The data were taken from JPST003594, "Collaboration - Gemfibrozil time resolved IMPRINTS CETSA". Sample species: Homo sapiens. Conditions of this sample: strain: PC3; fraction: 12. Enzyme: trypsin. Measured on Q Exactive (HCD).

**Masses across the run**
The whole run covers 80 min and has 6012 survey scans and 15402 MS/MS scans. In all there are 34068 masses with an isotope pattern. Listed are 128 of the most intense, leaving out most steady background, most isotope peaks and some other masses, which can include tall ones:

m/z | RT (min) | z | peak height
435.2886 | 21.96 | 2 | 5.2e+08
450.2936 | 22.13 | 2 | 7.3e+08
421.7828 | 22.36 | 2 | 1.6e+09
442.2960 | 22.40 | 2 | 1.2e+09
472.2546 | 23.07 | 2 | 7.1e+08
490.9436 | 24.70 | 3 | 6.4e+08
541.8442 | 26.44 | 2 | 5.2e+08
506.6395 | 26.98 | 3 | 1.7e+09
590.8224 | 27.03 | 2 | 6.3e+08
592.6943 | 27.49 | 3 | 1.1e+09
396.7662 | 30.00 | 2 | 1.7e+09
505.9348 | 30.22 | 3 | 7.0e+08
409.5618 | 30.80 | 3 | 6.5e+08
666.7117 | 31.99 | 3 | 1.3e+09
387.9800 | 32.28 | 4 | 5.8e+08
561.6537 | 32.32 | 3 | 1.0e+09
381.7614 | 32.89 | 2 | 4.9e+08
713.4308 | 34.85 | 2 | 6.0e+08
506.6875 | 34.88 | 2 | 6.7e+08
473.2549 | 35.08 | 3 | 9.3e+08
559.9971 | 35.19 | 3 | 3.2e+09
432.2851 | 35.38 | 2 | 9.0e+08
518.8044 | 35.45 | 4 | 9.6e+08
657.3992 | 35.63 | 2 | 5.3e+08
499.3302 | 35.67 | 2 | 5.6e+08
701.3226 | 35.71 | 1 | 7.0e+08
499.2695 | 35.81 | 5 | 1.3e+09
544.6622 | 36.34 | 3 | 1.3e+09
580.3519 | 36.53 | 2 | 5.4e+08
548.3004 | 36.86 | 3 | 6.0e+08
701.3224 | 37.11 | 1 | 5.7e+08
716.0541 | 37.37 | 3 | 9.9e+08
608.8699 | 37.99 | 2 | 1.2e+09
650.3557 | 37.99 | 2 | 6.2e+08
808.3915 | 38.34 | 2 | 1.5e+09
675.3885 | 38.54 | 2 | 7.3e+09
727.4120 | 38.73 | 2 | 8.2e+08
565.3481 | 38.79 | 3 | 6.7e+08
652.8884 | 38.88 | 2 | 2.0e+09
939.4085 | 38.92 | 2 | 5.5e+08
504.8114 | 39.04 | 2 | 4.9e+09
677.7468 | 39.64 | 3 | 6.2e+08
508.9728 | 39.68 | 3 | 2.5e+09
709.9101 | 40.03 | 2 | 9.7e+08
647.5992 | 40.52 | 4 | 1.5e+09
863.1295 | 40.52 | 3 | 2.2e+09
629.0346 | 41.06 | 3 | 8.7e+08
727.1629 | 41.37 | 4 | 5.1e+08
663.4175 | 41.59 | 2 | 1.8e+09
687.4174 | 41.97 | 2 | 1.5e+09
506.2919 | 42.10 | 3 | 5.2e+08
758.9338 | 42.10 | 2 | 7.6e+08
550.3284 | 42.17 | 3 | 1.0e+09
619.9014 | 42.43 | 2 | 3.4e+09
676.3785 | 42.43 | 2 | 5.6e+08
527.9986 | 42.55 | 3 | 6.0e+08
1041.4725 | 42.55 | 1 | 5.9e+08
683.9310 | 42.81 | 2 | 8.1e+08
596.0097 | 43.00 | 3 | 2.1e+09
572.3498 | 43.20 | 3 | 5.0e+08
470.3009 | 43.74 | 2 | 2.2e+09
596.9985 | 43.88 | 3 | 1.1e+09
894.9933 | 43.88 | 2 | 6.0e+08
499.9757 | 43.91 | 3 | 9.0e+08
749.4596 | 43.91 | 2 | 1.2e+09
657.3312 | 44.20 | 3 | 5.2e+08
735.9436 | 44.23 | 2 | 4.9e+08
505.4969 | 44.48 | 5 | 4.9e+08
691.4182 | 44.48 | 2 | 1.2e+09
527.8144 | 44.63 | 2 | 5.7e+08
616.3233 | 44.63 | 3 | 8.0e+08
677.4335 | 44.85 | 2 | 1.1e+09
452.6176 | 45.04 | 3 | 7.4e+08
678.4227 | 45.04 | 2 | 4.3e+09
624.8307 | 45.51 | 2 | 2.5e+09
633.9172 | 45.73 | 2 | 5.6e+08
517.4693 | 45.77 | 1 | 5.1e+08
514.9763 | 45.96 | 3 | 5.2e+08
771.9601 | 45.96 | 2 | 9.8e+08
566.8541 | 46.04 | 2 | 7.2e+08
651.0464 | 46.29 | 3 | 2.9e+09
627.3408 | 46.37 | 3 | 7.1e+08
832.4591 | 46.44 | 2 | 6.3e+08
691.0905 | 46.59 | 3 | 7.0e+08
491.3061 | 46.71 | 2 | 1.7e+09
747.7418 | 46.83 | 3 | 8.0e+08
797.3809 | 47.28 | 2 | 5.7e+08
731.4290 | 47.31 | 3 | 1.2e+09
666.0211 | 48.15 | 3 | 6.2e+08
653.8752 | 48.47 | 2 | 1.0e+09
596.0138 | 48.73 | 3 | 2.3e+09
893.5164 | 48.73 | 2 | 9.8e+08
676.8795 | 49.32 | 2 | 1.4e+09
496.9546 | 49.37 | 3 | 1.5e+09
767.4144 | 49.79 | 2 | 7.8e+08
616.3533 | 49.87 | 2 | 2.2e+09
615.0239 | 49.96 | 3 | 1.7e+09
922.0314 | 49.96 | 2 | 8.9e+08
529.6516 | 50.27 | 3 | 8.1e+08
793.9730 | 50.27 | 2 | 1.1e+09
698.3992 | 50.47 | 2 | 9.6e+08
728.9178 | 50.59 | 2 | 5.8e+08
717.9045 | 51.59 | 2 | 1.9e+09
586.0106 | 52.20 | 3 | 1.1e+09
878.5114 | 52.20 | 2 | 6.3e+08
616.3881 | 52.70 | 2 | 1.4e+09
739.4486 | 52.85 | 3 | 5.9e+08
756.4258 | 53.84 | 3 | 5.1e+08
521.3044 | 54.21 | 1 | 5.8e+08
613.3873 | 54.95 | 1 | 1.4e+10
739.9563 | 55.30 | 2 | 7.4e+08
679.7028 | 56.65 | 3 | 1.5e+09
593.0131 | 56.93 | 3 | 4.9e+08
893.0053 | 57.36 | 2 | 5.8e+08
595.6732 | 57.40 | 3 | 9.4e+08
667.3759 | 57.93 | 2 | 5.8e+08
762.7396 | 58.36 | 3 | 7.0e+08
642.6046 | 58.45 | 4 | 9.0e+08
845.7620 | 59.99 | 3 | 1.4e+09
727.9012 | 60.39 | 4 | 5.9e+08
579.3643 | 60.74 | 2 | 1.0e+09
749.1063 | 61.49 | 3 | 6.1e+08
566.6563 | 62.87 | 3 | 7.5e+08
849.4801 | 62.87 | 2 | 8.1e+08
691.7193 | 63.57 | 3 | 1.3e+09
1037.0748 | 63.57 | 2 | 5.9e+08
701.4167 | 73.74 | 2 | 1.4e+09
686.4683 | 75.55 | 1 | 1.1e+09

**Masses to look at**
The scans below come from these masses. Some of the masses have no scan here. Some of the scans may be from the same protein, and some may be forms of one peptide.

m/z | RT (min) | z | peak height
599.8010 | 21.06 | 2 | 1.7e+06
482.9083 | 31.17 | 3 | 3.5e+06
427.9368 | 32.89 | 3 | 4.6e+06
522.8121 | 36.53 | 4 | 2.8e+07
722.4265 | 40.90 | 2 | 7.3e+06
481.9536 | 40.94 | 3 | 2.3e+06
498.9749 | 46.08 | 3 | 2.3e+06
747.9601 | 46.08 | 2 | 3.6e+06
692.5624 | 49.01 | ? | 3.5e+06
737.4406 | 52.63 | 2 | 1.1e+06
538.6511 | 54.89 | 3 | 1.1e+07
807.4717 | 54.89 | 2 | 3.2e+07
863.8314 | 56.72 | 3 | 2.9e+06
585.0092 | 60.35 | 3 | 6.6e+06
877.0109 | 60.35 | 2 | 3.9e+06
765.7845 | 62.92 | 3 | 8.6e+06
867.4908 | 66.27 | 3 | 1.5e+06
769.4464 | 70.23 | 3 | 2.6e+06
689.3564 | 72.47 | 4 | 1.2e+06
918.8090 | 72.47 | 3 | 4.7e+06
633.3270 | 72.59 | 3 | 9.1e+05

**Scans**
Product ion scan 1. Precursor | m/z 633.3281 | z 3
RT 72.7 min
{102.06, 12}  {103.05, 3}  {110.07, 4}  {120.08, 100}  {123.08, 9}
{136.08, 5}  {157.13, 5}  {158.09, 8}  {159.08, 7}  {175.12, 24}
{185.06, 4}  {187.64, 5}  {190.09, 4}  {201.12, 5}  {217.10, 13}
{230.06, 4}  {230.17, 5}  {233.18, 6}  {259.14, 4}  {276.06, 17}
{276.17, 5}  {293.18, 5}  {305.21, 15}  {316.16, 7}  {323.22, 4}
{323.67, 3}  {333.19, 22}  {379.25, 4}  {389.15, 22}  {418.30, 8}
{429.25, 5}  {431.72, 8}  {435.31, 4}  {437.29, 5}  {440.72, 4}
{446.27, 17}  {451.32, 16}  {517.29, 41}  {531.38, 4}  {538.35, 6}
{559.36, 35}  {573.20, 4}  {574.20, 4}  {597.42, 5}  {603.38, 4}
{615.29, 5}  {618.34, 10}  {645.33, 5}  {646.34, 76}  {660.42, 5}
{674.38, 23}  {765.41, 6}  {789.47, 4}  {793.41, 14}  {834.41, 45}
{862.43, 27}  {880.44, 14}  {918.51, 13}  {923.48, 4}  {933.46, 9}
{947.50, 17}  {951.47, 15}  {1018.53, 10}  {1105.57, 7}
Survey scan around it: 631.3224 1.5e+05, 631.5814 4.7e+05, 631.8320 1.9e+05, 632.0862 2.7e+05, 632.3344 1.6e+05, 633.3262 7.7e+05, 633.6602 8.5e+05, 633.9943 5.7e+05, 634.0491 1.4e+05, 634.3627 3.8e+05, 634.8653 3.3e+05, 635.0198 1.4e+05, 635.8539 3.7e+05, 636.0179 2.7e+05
Ranked matches:
* [TMTpro]-PDEFSALC[Carbamidomethyl]DLLGTR - firm
Ion assignments: 175.12 (y1), 276.17 (y2), 333.19 (y3), 446.27 (y4), 559.36 (y5), 674.38 (y6), 834.41 (y7), 947.50 (y8), 1018.53 (y9), 1105.57 (y10), 517.29 (b2), 646.34 (b3), 793.41 (b4), 880.44 (b5), 951.47 (b6), 158.09 (y1-NH3), 259.14 (y2-NH3), 316.16 (y3-NH3), 429.25 (y4-NH3), 862.43 (b5-H2O), 933.46 (b6-H2O), 618.34 (a3), 765.41 (a4), 923.48 (a6), 159.08 (int SA), 276.06 (int C[Carbamidomethyl]D), 389.15 (int LC[Carbamidomethyl]D), 102.06 (imm. E), 120.08 (imm. F), 305.21 (intact tag)

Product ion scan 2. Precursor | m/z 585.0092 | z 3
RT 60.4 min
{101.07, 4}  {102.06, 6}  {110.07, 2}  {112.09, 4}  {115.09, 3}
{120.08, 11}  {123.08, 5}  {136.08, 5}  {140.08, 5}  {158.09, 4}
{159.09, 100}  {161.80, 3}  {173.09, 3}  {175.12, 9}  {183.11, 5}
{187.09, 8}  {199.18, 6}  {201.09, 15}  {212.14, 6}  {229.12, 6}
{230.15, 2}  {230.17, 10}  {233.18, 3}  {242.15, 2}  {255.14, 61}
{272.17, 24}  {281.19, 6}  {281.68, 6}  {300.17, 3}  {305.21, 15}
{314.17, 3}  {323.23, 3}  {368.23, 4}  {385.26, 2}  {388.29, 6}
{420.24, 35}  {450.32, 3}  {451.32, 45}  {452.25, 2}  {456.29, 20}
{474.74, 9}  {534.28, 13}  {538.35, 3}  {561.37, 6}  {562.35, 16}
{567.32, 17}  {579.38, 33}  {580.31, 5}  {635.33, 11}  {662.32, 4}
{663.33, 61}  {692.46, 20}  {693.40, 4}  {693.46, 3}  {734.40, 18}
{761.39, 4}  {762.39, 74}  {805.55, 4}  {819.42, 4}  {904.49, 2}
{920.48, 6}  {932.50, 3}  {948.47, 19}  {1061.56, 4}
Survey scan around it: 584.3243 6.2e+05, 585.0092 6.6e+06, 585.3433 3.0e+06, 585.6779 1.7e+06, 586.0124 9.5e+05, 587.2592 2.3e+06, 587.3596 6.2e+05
Ranked matches:
* [TMTpro]-N[Deamidated]NEVWLIQK[TMTpro] - firm
Ion assignments: 451.32 (y1), 579.38 (y2), 692.46 (y3), 805.55 (y4), 420.24 (b1), 534.28 (b2), 663.33 (b3), 762.39 (b4), 948.47 (b5), 1061.56 (b6), 561.37 (y2-H2O), 562.35 (y2-NH3), 281.68 (y2-NH3^2), 635.33 (a3), 734.40 (a4), 920.48 (a5), 229.12 (int EV), 242.15 (int IQ), 300.17 (int WL), 101.07 (imm. Q), 102.06 (imm. E), 159.09 (imm. W), 305.21 (intact tag)

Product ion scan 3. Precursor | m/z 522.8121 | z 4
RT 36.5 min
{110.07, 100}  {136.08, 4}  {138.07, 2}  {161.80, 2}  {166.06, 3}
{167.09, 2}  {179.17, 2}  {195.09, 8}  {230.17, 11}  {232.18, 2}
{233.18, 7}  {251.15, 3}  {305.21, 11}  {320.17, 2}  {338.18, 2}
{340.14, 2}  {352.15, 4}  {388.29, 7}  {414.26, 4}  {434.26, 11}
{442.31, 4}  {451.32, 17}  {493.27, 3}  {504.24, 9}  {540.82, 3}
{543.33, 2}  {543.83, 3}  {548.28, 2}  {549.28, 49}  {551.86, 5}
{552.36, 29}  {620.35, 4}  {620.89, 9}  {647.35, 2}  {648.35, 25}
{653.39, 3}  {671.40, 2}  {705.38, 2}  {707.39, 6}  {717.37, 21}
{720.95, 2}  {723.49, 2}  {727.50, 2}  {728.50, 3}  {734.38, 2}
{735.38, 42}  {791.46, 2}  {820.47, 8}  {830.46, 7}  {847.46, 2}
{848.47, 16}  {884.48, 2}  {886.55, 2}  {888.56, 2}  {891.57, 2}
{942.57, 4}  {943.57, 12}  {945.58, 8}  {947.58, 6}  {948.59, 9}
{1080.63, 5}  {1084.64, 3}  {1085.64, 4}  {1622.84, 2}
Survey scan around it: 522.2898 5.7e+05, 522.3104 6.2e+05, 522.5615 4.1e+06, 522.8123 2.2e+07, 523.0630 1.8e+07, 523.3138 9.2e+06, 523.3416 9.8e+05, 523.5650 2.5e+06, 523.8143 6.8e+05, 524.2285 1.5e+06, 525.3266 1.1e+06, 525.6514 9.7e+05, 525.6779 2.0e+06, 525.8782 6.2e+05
Ranked matches:
* [TMTpro]-EDVSLHGYK[TMTpro]K[TMTpro] - firm
Ion assignments: 451.32 (y1), 442.31 (y2^2), 552.36 (y4^2), 620.89 (y5^2), 414.26 (y5^3), 720.95 (y7^2), 434.26 (b1), 549.28 (b2), 648.35 (b3), 735.38 (b4), 848.47 (b5), 493.27 (b6^2), 717.37 (b4-H2O), 830.46 (b5-H2O), 620.35 (a3), 707.39 (a4), 820.47 (a5), 167.09 (int HG-CO), 195.09 (int HG), 251.15 (int LH), 320.17 (int SLH-H2O), 338.18 (int SLH), 653.39 (int GYK[TMTpro]), 110.07 (imm. H), 136.08 (imm. Y), 305.21 (intact tag)

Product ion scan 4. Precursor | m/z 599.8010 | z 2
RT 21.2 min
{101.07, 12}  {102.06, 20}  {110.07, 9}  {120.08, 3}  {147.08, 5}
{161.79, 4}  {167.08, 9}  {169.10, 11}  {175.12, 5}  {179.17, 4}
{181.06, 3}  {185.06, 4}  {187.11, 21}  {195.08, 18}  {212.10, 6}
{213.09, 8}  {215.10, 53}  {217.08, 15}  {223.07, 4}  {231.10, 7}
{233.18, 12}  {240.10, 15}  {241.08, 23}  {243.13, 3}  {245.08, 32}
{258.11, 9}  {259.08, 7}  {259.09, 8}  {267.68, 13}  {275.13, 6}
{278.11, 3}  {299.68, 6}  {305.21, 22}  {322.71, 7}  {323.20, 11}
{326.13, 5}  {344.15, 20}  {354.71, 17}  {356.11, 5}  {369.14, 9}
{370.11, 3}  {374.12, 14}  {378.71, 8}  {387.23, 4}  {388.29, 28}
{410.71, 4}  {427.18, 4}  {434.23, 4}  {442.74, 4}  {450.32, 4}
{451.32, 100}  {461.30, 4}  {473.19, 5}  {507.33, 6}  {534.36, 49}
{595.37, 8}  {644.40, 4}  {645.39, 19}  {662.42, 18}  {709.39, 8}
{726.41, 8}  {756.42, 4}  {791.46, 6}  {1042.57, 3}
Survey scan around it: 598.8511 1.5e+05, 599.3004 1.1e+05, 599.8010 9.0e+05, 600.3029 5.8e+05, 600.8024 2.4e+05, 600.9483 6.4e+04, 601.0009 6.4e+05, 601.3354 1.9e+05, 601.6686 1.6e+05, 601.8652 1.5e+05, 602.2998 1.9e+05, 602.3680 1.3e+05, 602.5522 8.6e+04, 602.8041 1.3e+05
Ranked matches:
* VDEEQM[Oxidation]K[TMTpro] - good
Ion assignments: 451.32 (y1), 726.41 (y3), 215.10 (b2), 344.15 (b3), 473.19 (b4), 534.36 (y2-CH4SO), 662.42 (y3-CH4SO), 709.39 (y3-NH3), 791.46 (y4-CH4SO), 326.13 (b3-H2O), 187.11 (a2), 356.11 (int DEE-H2O), 374.12 (int DEE), 101.07 (imm. Q), 102.06 (imm. E), 305.21 (intact tag)

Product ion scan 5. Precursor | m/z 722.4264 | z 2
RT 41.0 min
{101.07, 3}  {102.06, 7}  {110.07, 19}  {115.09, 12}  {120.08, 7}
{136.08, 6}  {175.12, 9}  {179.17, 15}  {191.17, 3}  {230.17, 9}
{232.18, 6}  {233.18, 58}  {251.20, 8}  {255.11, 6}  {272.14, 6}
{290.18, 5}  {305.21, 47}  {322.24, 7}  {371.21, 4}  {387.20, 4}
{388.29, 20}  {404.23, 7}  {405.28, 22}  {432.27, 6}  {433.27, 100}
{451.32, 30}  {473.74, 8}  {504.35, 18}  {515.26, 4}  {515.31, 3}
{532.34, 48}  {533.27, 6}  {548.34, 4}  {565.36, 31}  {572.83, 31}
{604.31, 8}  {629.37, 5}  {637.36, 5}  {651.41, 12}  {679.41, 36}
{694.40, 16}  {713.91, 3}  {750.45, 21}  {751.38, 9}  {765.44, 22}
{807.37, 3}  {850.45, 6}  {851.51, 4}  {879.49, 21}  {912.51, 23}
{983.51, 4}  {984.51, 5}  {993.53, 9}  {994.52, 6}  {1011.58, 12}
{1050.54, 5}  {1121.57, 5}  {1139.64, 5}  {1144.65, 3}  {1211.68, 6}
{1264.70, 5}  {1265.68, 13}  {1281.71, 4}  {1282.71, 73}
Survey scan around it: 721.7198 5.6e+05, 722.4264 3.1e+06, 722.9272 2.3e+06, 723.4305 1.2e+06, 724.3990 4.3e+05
Ranked matches:
* [TMTpro]-QVFAENK[TMTpro] - firm
Ion assignments: 451.32 (y1), 565.36 (y2), 694.40 (y3), 765.44 (y4), 912.51 (y5), 1011.58 (y6), 433.27 (b1), 532.34 (b2), 679.41 (b3), 750.45 (b4), 879.49 (b5), 993.53 (b6), 548.34 (y2-NH3), 515.31 (b2-NH3), 405.28 (a1), 504.35 (a2), 651.41 (a3), 713.91 (p-NH3^2), 101.07 (imm. Q), 102.06 (imm. E), 120.08 (imm. F), 305.21 (intact tag)

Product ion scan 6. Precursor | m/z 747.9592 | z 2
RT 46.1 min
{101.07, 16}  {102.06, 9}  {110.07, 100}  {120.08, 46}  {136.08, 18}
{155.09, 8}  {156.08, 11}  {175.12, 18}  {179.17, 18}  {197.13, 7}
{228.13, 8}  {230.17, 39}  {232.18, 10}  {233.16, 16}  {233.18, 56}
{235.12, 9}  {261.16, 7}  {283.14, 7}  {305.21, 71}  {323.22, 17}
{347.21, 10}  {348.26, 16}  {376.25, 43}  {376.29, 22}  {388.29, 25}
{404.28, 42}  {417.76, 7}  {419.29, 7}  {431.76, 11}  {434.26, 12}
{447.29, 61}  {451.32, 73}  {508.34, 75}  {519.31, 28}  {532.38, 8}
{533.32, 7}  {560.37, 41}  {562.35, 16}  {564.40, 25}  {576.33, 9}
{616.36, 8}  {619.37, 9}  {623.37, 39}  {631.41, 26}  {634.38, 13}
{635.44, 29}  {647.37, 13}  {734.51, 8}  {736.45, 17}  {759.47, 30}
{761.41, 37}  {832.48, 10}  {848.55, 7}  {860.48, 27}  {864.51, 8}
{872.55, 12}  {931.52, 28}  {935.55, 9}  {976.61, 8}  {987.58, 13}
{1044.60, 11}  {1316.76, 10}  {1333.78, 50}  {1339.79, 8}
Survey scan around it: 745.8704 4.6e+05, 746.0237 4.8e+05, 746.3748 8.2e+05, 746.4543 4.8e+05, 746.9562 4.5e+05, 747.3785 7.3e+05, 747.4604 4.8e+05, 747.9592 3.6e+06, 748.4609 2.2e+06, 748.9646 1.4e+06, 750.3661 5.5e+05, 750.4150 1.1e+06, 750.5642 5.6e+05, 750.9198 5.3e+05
Ranked matches:
* [TMTpro]-VDGANVALK[TMTpro] - firm
Ion assignments: 451.32 (y1), 564.40 (y2), 635.44 (y3), 734.51 (y4), 848.55 (y5), 976.61 (y7), 404.28 (b1), 519.31 (b2), 576.33 (b3), 647.37 (b4), 761.41 (b5), 860.48 (b6), 931.52 (b7), 1044.60 (b8), 376.29 (a1), 619.37 (a4), 832.48 (a6), 305.21 (intact tag)

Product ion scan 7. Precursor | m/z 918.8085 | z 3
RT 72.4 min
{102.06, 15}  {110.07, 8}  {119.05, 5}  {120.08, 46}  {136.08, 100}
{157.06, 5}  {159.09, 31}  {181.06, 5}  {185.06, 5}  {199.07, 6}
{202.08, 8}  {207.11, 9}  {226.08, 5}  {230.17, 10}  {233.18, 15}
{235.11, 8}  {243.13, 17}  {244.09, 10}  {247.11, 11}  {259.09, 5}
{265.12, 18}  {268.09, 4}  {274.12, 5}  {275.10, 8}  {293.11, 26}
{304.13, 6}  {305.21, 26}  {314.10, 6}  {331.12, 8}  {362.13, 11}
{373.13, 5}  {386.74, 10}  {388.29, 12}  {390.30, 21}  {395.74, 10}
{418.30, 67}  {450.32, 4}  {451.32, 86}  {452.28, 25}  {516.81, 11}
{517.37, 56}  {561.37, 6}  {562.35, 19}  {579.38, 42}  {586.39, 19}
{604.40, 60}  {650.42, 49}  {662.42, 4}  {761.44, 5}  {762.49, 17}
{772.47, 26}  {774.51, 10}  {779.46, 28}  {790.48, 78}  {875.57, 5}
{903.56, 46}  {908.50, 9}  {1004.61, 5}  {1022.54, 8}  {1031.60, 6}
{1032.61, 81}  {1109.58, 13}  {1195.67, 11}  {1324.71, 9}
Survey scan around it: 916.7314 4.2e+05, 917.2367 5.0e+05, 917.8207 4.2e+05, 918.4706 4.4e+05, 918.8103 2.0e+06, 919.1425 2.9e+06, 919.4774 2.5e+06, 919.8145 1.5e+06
Ranked matches:
* [TMTpro]-IVSWLEYESSFSNEEAQK[TMTpro] - firm
Ion assignments: 451.32 (y1), 579.38 (y2), 650.42 (y3), 779.46 (y4), 908.50 (y5), 1022.54 (y6), 1109.58 (y7), 418.30 (b1), 517.37 (b2), 604.40 (b3), 790.48 (b4), 903.56 (b5), 1032.61 (b6), 1195.67 (b7), 1324.71 (b8), 561.37 (y2-H2O), 562.35 (y2-NH3), 761.44 (y4-H2O), 586.39 (b3-H2O), 772.47 (b4-H2O), 390.30 (a1), 762.49 (a4), 875.57 (a5), 1004.61 (a6), 202.08 (int SN), 207.11 (int SF-CO), 226.08 (int NE-H2O), 235.11 (int SF), 243.13 (int LE), 244.09 (int NE), 259.09 (int EE), 265.12 (int EY-CO), 274.12 (int SW), 275.10 (int EY-H2O), 293.11 (int EY), 331.12 (int SNE), 373.13 (int NEE), 102.06 (imm. E), 120.08 (imm. F), 136.08 (imm. Y), 159.09 (imm. W), 305.21 (intact tag)

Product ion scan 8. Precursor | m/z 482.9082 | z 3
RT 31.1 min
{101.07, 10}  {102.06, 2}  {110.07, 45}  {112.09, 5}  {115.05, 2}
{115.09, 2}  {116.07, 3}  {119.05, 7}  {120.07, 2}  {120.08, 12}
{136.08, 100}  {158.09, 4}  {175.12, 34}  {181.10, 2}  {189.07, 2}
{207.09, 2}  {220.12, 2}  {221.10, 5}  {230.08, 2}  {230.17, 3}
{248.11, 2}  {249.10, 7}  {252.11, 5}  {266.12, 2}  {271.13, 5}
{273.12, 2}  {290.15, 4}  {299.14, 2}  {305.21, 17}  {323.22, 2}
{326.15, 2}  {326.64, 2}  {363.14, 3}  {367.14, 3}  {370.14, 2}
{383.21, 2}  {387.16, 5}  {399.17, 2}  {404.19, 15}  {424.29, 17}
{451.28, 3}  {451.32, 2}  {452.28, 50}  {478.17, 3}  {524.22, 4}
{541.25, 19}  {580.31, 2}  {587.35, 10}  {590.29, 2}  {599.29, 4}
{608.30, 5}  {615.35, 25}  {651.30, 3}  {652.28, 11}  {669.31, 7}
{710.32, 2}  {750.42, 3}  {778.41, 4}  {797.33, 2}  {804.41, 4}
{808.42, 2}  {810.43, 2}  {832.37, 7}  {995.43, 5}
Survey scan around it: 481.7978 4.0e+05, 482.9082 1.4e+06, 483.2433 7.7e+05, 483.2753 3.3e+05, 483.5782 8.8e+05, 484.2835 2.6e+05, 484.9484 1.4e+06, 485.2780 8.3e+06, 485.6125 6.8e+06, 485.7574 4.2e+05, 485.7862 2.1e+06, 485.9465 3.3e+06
Ranked matches:
* [TMTpro]-FYYQHNDR - firm
Ion assignments: 175.12 (y1), 290.15 (y2), 404.19 (y3), 541.25 (y4), 271.13 (y4^2), 669.31 (y5), 832.37 (y6), 995.43 (y7), 452.28 (b1), 615.35 (b2), 778.41 (b3), 158.09 (y1-NH3), 273.12 (y2-NH3), 387.16 (y3-NH3), 524.22 (y4-NH3), 651.30 (y5-H2O), 652.28 (y5-NH3), 326.15 (y5-H2O^2), 326.64 (y5-NH3^2), 424.29 (a1), 587.35 (a2), 750.42 (a3), 230.08 (int ND), 252.11 (int HN), 266.12 (int QH), 367.14 (int HND), 101.07 (imm. Q), 110.07 (imm. H), 112.09 (imm. R-NH3), 120.08 (imm. F), 136.08 (imm. Y), 305.21 (intact tag)

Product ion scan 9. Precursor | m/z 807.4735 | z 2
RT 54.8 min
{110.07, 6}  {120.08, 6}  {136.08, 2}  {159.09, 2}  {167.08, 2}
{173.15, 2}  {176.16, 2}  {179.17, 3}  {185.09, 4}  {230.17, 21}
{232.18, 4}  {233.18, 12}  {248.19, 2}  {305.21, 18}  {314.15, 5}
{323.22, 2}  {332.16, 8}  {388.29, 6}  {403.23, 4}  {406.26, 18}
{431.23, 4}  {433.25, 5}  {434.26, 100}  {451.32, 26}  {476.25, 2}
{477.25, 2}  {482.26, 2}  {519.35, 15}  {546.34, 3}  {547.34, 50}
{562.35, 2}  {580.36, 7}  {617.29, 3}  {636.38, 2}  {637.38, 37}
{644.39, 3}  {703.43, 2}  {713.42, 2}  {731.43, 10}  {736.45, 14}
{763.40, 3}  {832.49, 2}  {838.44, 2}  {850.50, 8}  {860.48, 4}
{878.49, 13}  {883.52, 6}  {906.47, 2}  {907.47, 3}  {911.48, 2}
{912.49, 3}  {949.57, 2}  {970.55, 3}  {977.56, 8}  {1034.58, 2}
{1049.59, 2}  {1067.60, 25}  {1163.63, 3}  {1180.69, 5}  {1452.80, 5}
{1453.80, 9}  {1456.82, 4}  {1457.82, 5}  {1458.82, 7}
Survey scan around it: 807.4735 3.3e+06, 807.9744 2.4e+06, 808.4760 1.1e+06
Ranked matches:
* [TMTpro]-ELPSFVGEK[TMTpro] - firm
Ion assignments: 451.32 (y1), 580.36 (y2), 637.38 (y3), 736.45 (y4), 883.52 (y5), 970.55 (y6), 1067.60 (y7), 1180.69 (y8), 434.26 (b1), 547.34 (b2), 644.39 (b3), 731.43 (b4), 878.49 (b5), 977.56 (b6), 1034.58 (b7), 1163.63 (b8), 562.35 (y2-H2O), 1049.59 (y7-H2O), 713.42 (b4-H2O), 860.48 (b5-H2O), 406.26 (a1), 519.35 (a2), 703.43 (a4), 850.50 (a5), 949.57 (a6), 167.08 (int PS-H2O), 185.09 (int PS), 314.15 (int PSF-H2O), 332.16 (int PSF), 431.23 (int PSFV), 617.29 (int PSFVGE), 120.08 (imm. F), 305.21 (intact tag)

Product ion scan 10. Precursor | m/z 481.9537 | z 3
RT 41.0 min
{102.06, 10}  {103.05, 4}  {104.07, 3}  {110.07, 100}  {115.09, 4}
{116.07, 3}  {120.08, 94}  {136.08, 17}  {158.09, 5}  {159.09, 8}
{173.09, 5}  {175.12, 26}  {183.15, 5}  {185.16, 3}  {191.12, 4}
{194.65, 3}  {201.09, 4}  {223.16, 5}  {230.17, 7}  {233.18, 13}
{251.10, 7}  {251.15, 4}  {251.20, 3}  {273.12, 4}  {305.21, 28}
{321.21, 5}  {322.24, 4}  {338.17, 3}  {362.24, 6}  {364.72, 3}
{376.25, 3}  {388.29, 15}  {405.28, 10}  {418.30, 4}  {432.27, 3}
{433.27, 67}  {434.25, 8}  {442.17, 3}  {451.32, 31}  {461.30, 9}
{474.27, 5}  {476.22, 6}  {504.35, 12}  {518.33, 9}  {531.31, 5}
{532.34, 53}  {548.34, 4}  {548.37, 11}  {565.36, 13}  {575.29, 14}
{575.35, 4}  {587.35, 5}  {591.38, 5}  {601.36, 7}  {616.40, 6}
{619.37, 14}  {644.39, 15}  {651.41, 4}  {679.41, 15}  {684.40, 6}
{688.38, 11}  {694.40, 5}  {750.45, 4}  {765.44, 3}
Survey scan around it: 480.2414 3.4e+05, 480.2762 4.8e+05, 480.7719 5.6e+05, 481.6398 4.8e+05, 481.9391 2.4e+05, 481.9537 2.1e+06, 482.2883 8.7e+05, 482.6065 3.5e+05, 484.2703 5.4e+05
Same neutral mass as scan 5, in a different charge state and at about the same time. The peaks in common include that scan's b1, b2, b3, b4, y1, y2, y3 and y4.
Ranked matches:
* [TMTpro]-QVFAENK[TMTpro] - firm
Ion assignments: 451.32 (y1), 565.36 (y2), 694.40 (y3), 765.44 (y4), 433.27 (b1), 532.34 (b2), 679.41 (b3), 750.45 (b4), 548.34 (y2-NH3), 405.28 (a1), 504.35 (a2), 651.41 (a3), 173.09 (int AE-CO), 201.09 (int AE), 102.06 (imm. E), 120.08 (imm. F), 305.21 (intact tag)

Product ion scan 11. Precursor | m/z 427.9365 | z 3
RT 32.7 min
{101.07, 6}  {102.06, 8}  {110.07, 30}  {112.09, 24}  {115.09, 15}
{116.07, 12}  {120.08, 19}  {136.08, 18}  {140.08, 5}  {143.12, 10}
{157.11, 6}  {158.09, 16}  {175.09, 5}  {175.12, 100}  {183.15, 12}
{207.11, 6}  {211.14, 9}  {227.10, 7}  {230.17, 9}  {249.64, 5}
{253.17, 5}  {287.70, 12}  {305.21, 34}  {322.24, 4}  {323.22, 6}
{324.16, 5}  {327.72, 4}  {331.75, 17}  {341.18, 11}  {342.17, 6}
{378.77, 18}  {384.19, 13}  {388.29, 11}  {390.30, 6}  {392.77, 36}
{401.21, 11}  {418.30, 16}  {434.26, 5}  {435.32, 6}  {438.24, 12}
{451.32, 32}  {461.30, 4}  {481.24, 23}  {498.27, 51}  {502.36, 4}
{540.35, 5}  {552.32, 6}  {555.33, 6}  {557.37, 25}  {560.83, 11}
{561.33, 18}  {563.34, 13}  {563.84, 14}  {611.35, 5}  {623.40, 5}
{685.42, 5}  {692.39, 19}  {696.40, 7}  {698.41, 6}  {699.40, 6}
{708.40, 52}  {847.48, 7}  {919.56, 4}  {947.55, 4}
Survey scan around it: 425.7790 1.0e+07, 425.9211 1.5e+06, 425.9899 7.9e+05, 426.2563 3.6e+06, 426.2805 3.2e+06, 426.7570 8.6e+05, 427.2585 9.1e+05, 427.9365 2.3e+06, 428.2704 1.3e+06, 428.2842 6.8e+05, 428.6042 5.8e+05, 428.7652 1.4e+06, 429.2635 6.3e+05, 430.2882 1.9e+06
Ranked matches:
* [TMTpro]-LRPLPPER - firm
Ion assignments: 175.12 (y1), 401.21 (y3), 498.27 (y4), 249.64 (y4^2), 611.35 (y5), 708.40 (y6), 418.30 (b1), 287.70 (b2^2), 392.77 (b4^2), 157.11 (y1-H2O), 158.09 (y1-NH3), 384.19 (y3-NH3), 481.24 (y4-NH3), 847.48 (y7-NH3), 557.37 (b2-NH3), 327.72 (b3-NH3^2), 390.30 (a1), 183.15 (int PL-CO), 211.14 (int PL), 227.10 (int PE), 324.16 (int PPE), 102.06 (imm. E), 112.09 (imm. R-NH3), 305.21 (intact tag)

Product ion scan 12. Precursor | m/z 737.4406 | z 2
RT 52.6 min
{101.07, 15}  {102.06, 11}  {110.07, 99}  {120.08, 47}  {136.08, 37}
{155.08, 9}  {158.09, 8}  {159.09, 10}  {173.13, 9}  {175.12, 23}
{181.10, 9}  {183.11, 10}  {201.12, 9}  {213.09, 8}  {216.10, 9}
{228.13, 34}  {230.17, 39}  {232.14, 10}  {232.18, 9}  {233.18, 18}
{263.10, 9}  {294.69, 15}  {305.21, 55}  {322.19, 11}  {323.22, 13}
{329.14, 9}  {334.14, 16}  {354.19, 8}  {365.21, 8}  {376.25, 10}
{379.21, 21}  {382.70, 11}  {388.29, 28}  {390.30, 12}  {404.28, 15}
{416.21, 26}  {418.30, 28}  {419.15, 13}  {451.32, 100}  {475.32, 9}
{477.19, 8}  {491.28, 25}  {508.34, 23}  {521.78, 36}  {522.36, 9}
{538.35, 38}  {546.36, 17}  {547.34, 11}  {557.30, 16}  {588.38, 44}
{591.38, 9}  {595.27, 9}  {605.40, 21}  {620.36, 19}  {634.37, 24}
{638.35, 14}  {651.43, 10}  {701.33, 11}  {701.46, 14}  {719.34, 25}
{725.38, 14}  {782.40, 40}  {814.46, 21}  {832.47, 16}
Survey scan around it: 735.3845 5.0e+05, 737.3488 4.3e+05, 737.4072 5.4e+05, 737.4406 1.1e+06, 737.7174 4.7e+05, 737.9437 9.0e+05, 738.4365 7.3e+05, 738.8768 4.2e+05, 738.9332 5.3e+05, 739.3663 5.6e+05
Ranked matches: unknown

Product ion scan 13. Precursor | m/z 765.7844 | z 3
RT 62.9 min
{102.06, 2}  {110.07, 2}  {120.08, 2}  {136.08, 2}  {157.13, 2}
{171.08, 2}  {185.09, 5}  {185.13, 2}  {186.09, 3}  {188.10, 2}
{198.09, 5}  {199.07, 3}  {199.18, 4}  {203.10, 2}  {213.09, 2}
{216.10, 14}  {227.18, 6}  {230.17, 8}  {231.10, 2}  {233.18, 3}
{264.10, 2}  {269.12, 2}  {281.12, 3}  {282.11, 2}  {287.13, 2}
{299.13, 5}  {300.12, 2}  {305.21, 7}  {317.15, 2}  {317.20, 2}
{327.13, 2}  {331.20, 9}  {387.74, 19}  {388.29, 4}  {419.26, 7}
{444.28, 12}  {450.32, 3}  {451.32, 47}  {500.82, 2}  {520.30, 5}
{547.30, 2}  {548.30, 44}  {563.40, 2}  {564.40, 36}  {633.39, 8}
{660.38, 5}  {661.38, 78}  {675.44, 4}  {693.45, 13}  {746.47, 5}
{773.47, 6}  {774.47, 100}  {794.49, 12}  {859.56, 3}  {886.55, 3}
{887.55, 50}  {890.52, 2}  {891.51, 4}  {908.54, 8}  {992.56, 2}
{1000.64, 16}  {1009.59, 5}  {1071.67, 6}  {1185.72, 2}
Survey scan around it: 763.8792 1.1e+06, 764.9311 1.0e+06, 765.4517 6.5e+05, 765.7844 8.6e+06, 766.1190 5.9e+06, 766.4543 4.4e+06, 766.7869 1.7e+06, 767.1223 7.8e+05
Ranked matches:
* [TMTpro]-NEIIILANTTNTELK[TMTpro] - firm
Ion assignments: 451.32 (y1), 564.40 (y2), 693.45 (y3), 794.49 (y4), 908.54 (y5), 1009.59 (y6), 419.26 (b1), 548.30 (b2), 661.38 (b3), 774.47 (b4), 887.55 (b5), 1000.64 (b6), 1071.67 (b7), 1185.72 (b8), 675.44 (y3-H2O), 890.52 (y5-H2O), 891.51 (y5-NH3), 992.56 (y6-NH3), 520.30 (a2), 633.39 (a3), 746.47 (a4), 859.56 (a5), 157.13 (int LA-CO), 185.09 (int TT-H2O), 185.13 (int LA), 186.09 (int AN), 188.10 (int NT-CO), 198.09 (int NT-H2O), 199.18 (int II-CO), 203.10 (int TT), 213.09 (int TE-H2O), 216.10 (int NT), 227.18 (int II), 231.10 (int TE), 269.12 (int ANT-H2O), 287.13 (int ANT), 299.13 (int NTT-H2O), 317.15 (int NTT), 102.06 (imm. E), 305.21 (intact tag)

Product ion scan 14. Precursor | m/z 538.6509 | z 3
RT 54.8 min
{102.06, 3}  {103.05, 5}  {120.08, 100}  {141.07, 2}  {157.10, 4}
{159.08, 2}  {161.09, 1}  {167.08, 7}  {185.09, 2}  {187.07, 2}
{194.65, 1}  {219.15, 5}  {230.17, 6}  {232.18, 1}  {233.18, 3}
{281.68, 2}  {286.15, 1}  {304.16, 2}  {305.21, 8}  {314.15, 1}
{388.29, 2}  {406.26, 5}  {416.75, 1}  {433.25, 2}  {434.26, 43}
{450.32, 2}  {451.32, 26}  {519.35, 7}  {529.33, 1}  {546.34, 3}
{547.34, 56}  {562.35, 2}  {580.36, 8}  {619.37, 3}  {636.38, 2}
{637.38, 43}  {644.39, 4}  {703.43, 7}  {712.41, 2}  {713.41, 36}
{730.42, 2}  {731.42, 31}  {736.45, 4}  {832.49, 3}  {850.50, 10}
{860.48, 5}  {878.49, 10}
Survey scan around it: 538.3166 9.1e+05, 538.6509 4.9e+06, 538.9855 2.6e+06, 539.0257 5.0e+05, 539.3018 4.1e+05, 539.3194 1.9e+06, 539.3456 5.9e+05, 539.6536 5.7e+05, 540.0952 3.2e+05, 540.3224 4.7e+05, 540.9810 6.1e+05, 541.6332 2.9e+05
Same neutral mass as scan 9, at another charge and at about the same time. The peaks in common include scan 9's b2, b3, b4, b5, y1, y2, y3 and y4.
Ranked matches:
* [TMTpro]-ELPSFVGEK[TMTpro] - firm
Ion assignments: 451.32 (y1), 580.36 (y2), 637.38 (y3), 736.45 (y4), 434.26 (b1), 547.34 (b2), 644.39 (b3), 731.42 (b4), 878.49 (b5), 562.35 (y2-H2O), 281.68 (y2-H2O^2), 619.37 (y3-H2O), 529.33 (b2-H2O), 713.41 (b4-H2O), 860.48 (b5-H2O), 406.26 (a1), 519.35 (a2), 703.43 (a4), 850.50 (a5), 157.10 (int VG), 159.08 (int GE-CO), 167.08 (int PS-H2O), 185.09 (int PS), 187.07 (int GE), 304.16 (int FVG), 102.06 (imm. E), 120.08 (imm. F), 305.21 (intact tag)

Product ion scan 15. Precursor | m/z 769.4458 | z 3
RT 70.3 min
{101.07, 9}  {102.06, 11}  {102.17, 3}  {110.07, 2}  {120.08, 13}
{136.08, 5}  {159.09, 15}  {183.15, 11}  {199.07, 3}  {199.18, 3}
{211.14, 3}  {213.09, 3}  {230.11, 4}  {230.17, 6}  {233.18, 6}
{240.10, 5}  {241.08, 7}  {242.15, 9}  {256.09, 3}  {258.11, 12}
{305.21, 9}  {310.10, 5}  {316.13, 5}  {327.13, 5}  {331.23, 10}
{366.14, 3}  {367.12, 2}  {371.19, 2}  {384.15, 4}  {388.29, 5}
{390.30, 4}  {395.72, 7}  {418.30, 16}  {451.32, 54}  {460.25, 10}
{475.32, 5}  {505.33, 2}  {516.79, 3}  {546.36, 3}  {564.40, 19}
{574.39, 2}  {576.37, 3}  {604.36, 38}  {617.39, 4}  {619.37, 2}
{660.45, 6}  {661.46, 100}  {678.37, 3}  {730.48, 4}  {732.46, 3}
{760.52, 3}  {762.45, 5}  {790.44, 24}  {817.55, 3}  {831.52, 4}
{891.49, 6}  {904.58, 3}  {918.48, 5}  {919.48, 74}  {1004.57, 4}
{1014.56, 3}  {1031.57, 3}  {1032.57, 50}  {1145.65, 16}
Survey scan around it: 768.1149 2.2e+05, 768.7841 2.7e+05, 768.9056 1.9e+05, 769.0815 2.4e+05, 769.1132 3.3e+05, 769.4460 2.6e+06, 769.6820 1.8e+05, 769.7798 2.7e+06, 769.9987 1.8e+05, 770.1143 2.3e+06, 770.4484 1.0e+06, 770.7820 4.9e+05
Ranked matches:
* [TMTpro]-IGEWELIQESGVPLK[TMTpro] - firm
Ion assignments: 451.32 (y1), 564.40 (y2), 661.46 (y3), 331.23 (y3^2), 760.52 (y4), 817.55 (y5), 904.58 (y6), 418.30 (b1), 475.32 (b2), 604.36 (b3), 790.44 (b4), 919.48 (b5), 1032.57 (b6), 1145.65 (b7), 1014.56 (b6-H2O), 390.30 (a1), 576.37 (a3), 762.45 (a4), 891.49 (a5), 1004.57 (a6), 183.15 (int PL-CO), 211.14 (int PL), 230.11 (int QE-CO), 240.10 (int QE-H2O), 242.15 (int IQ), 258.11 (int QE), 316.13 (int EW), 371.19 (int IQE), 101.07 (imm. Q), 102.06 (imm. E), 159.09 (imm. W), 305.21 (intact tag)

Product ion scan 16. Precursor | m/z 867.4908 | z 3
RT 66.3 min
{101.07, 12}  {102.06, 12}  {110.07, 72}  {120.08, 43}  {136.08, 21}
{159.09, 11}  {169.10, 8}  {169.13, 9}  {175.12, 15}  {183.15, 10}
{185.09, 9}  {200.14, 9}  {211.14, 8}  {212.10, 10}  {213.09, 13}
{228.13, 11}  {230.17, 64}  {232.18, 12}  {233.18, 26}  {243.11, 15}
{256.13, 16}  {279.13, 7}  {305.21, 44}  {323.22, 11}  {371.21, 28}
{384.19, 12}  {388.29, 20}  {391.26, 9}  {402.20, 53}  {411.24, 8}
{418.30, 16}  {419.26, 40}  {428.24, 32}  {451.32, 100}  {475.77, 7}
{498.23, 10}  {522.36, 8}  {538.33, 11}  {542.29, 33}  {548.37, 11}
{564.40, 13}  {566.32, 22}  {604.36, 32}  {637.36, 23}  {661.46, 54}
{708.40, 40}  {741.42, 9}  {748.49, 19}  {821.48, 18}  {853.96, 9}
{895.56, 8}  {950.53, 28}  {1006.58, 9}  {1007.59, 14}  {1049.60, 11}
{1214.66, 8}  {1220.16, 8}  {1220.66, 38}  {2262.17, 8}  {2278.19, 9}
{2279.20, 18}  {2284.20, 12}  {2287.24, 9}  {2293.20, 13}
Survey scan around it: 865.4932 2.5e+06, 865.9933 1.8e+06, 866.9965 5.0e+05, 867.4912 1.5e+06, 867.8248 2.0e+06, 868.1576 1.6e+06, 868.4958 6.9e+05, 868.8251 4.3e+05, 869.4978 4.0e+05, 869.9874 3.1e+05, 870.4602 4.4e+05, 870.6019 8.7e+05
Ranked matches:
* [TMTpro]-NFAALEVLREEEFSPLK[TMTpro] - firm
Ion assignments: 451.32 (y1), 564.40 (y2), 661.46 (y3), 748.49 (y4), 895.56 (y5), 419.26 (b1), 566.32 (b2), 637.36 (b3), 708.40 (b4), 821.48 (b5), 950.53 (b6), 1049.60 (b7), 1006.58 (y6-H2O), 391.26 (a1), 538.33 (a2), 102.06 (imm. E), 120.08 (imm. F), 305.21 (intact tag)

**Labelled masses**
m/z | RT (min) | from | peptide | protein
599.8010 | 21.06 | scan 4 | VDEEQM[Oxidation]K[TMTpro] | XRCC5
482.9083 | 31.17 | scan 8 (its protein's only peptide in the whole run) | [TMTpro]-FYYQHNDR | ENPP4 (rests on one peptide)
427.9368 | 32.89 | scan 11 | [TMTpro]-LRPLPPER | UAP1L1
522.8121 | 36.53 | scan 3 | [TMTpro]-EDVSLHGYK[TMTpro]K[TMTpro] | TWF1
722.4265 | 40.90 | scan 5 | [TMTpro]-QVFAENK[TMTpro] | XRCC5
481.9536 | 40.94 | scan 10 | [TMTpro]-QVFAENK[TMTpro] | XRCC5
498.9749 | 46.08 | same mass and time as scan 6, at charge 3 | [TMTpro]-VDGANVALK[TMTpro] | SEC31A
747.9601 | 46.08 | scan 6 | [TMTpro]-VDGANVALK[TMTpro] | SEC31A
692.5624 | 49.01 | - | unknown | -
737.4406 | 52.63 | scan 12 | unknown | -
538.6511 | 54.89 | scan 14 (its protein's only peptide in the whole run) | [TMTpro]-ELPSFVGEK[TMTpro] | S100A2 (rests on one peptide)
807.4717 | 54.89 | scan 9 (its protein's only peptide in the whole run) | [TMTpro]-ELPSFVGEK[TMTpro] | S100A2 (rests on one peptide)
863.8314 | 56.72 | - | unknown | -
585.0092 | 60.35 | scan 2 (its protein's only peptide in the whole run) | [TMTpro]-N[Deamidated]NEVWLIQK[TMTpro] | HEBP2 (rests on one peptide)
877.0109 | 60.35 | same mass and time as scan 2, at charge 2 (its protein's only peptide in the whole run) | [TMTpro]-N[Deamidated]NEVWLIQK[TMTpro] | HEBP2 (rests on one peptide)
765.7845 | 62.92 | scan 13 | [TMTpro]-NEIIILANTTNTELK[TMTpro] | TWF1
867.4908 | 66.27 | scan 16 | [TMTpro]-NFAALEVLREEEFSPLK[TMTpro] | UAP1L1
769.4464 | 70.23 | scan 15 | [TMTpro]-IGEWELIQESGVPLK[TMTpro] | USP5
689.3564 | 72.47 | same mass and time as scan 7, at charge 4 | [TMTpro]-IVSWLEYESSFSNEEAQK[TMTpro] | FKBP4
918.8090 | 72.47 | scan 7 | [TMTpro]-IVSWLEYESSFSNEEAQK[TMTpro] | FKBP4
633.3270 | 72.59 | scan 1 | [TMTpro]-PDEFSALC[Carbamidomethyl]DLLGTR | SEC31A

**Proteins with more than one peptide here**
- Scans 1 and 6: 2 peptides of Protein transport protein Sec31A (SEC31A, O94979). These scans cover residues 511-519 and 662-675 of its 1220 residues.
- Scans 3 and 13: 2 peptides of Twinfilin-1 (TWF1, Q12792). These scans cover residues 127-136 and 209-223 of its 350 residues.
- Scans 4, 5 and 10: 2 peptides of X-ray repair cross-complementing protein 5 (XRCC5, P13010). These scans cover residues 45-51 and 326-332 of its 732 residues.
- Scans 11 and 16: 2 peptides of UDP-N-acetylhexosamine pyrophosphorylase-like protein 1 (UAP1L1, Q3KQV9). These scans cover residues 71-78 and 394-410 of its 507 residues.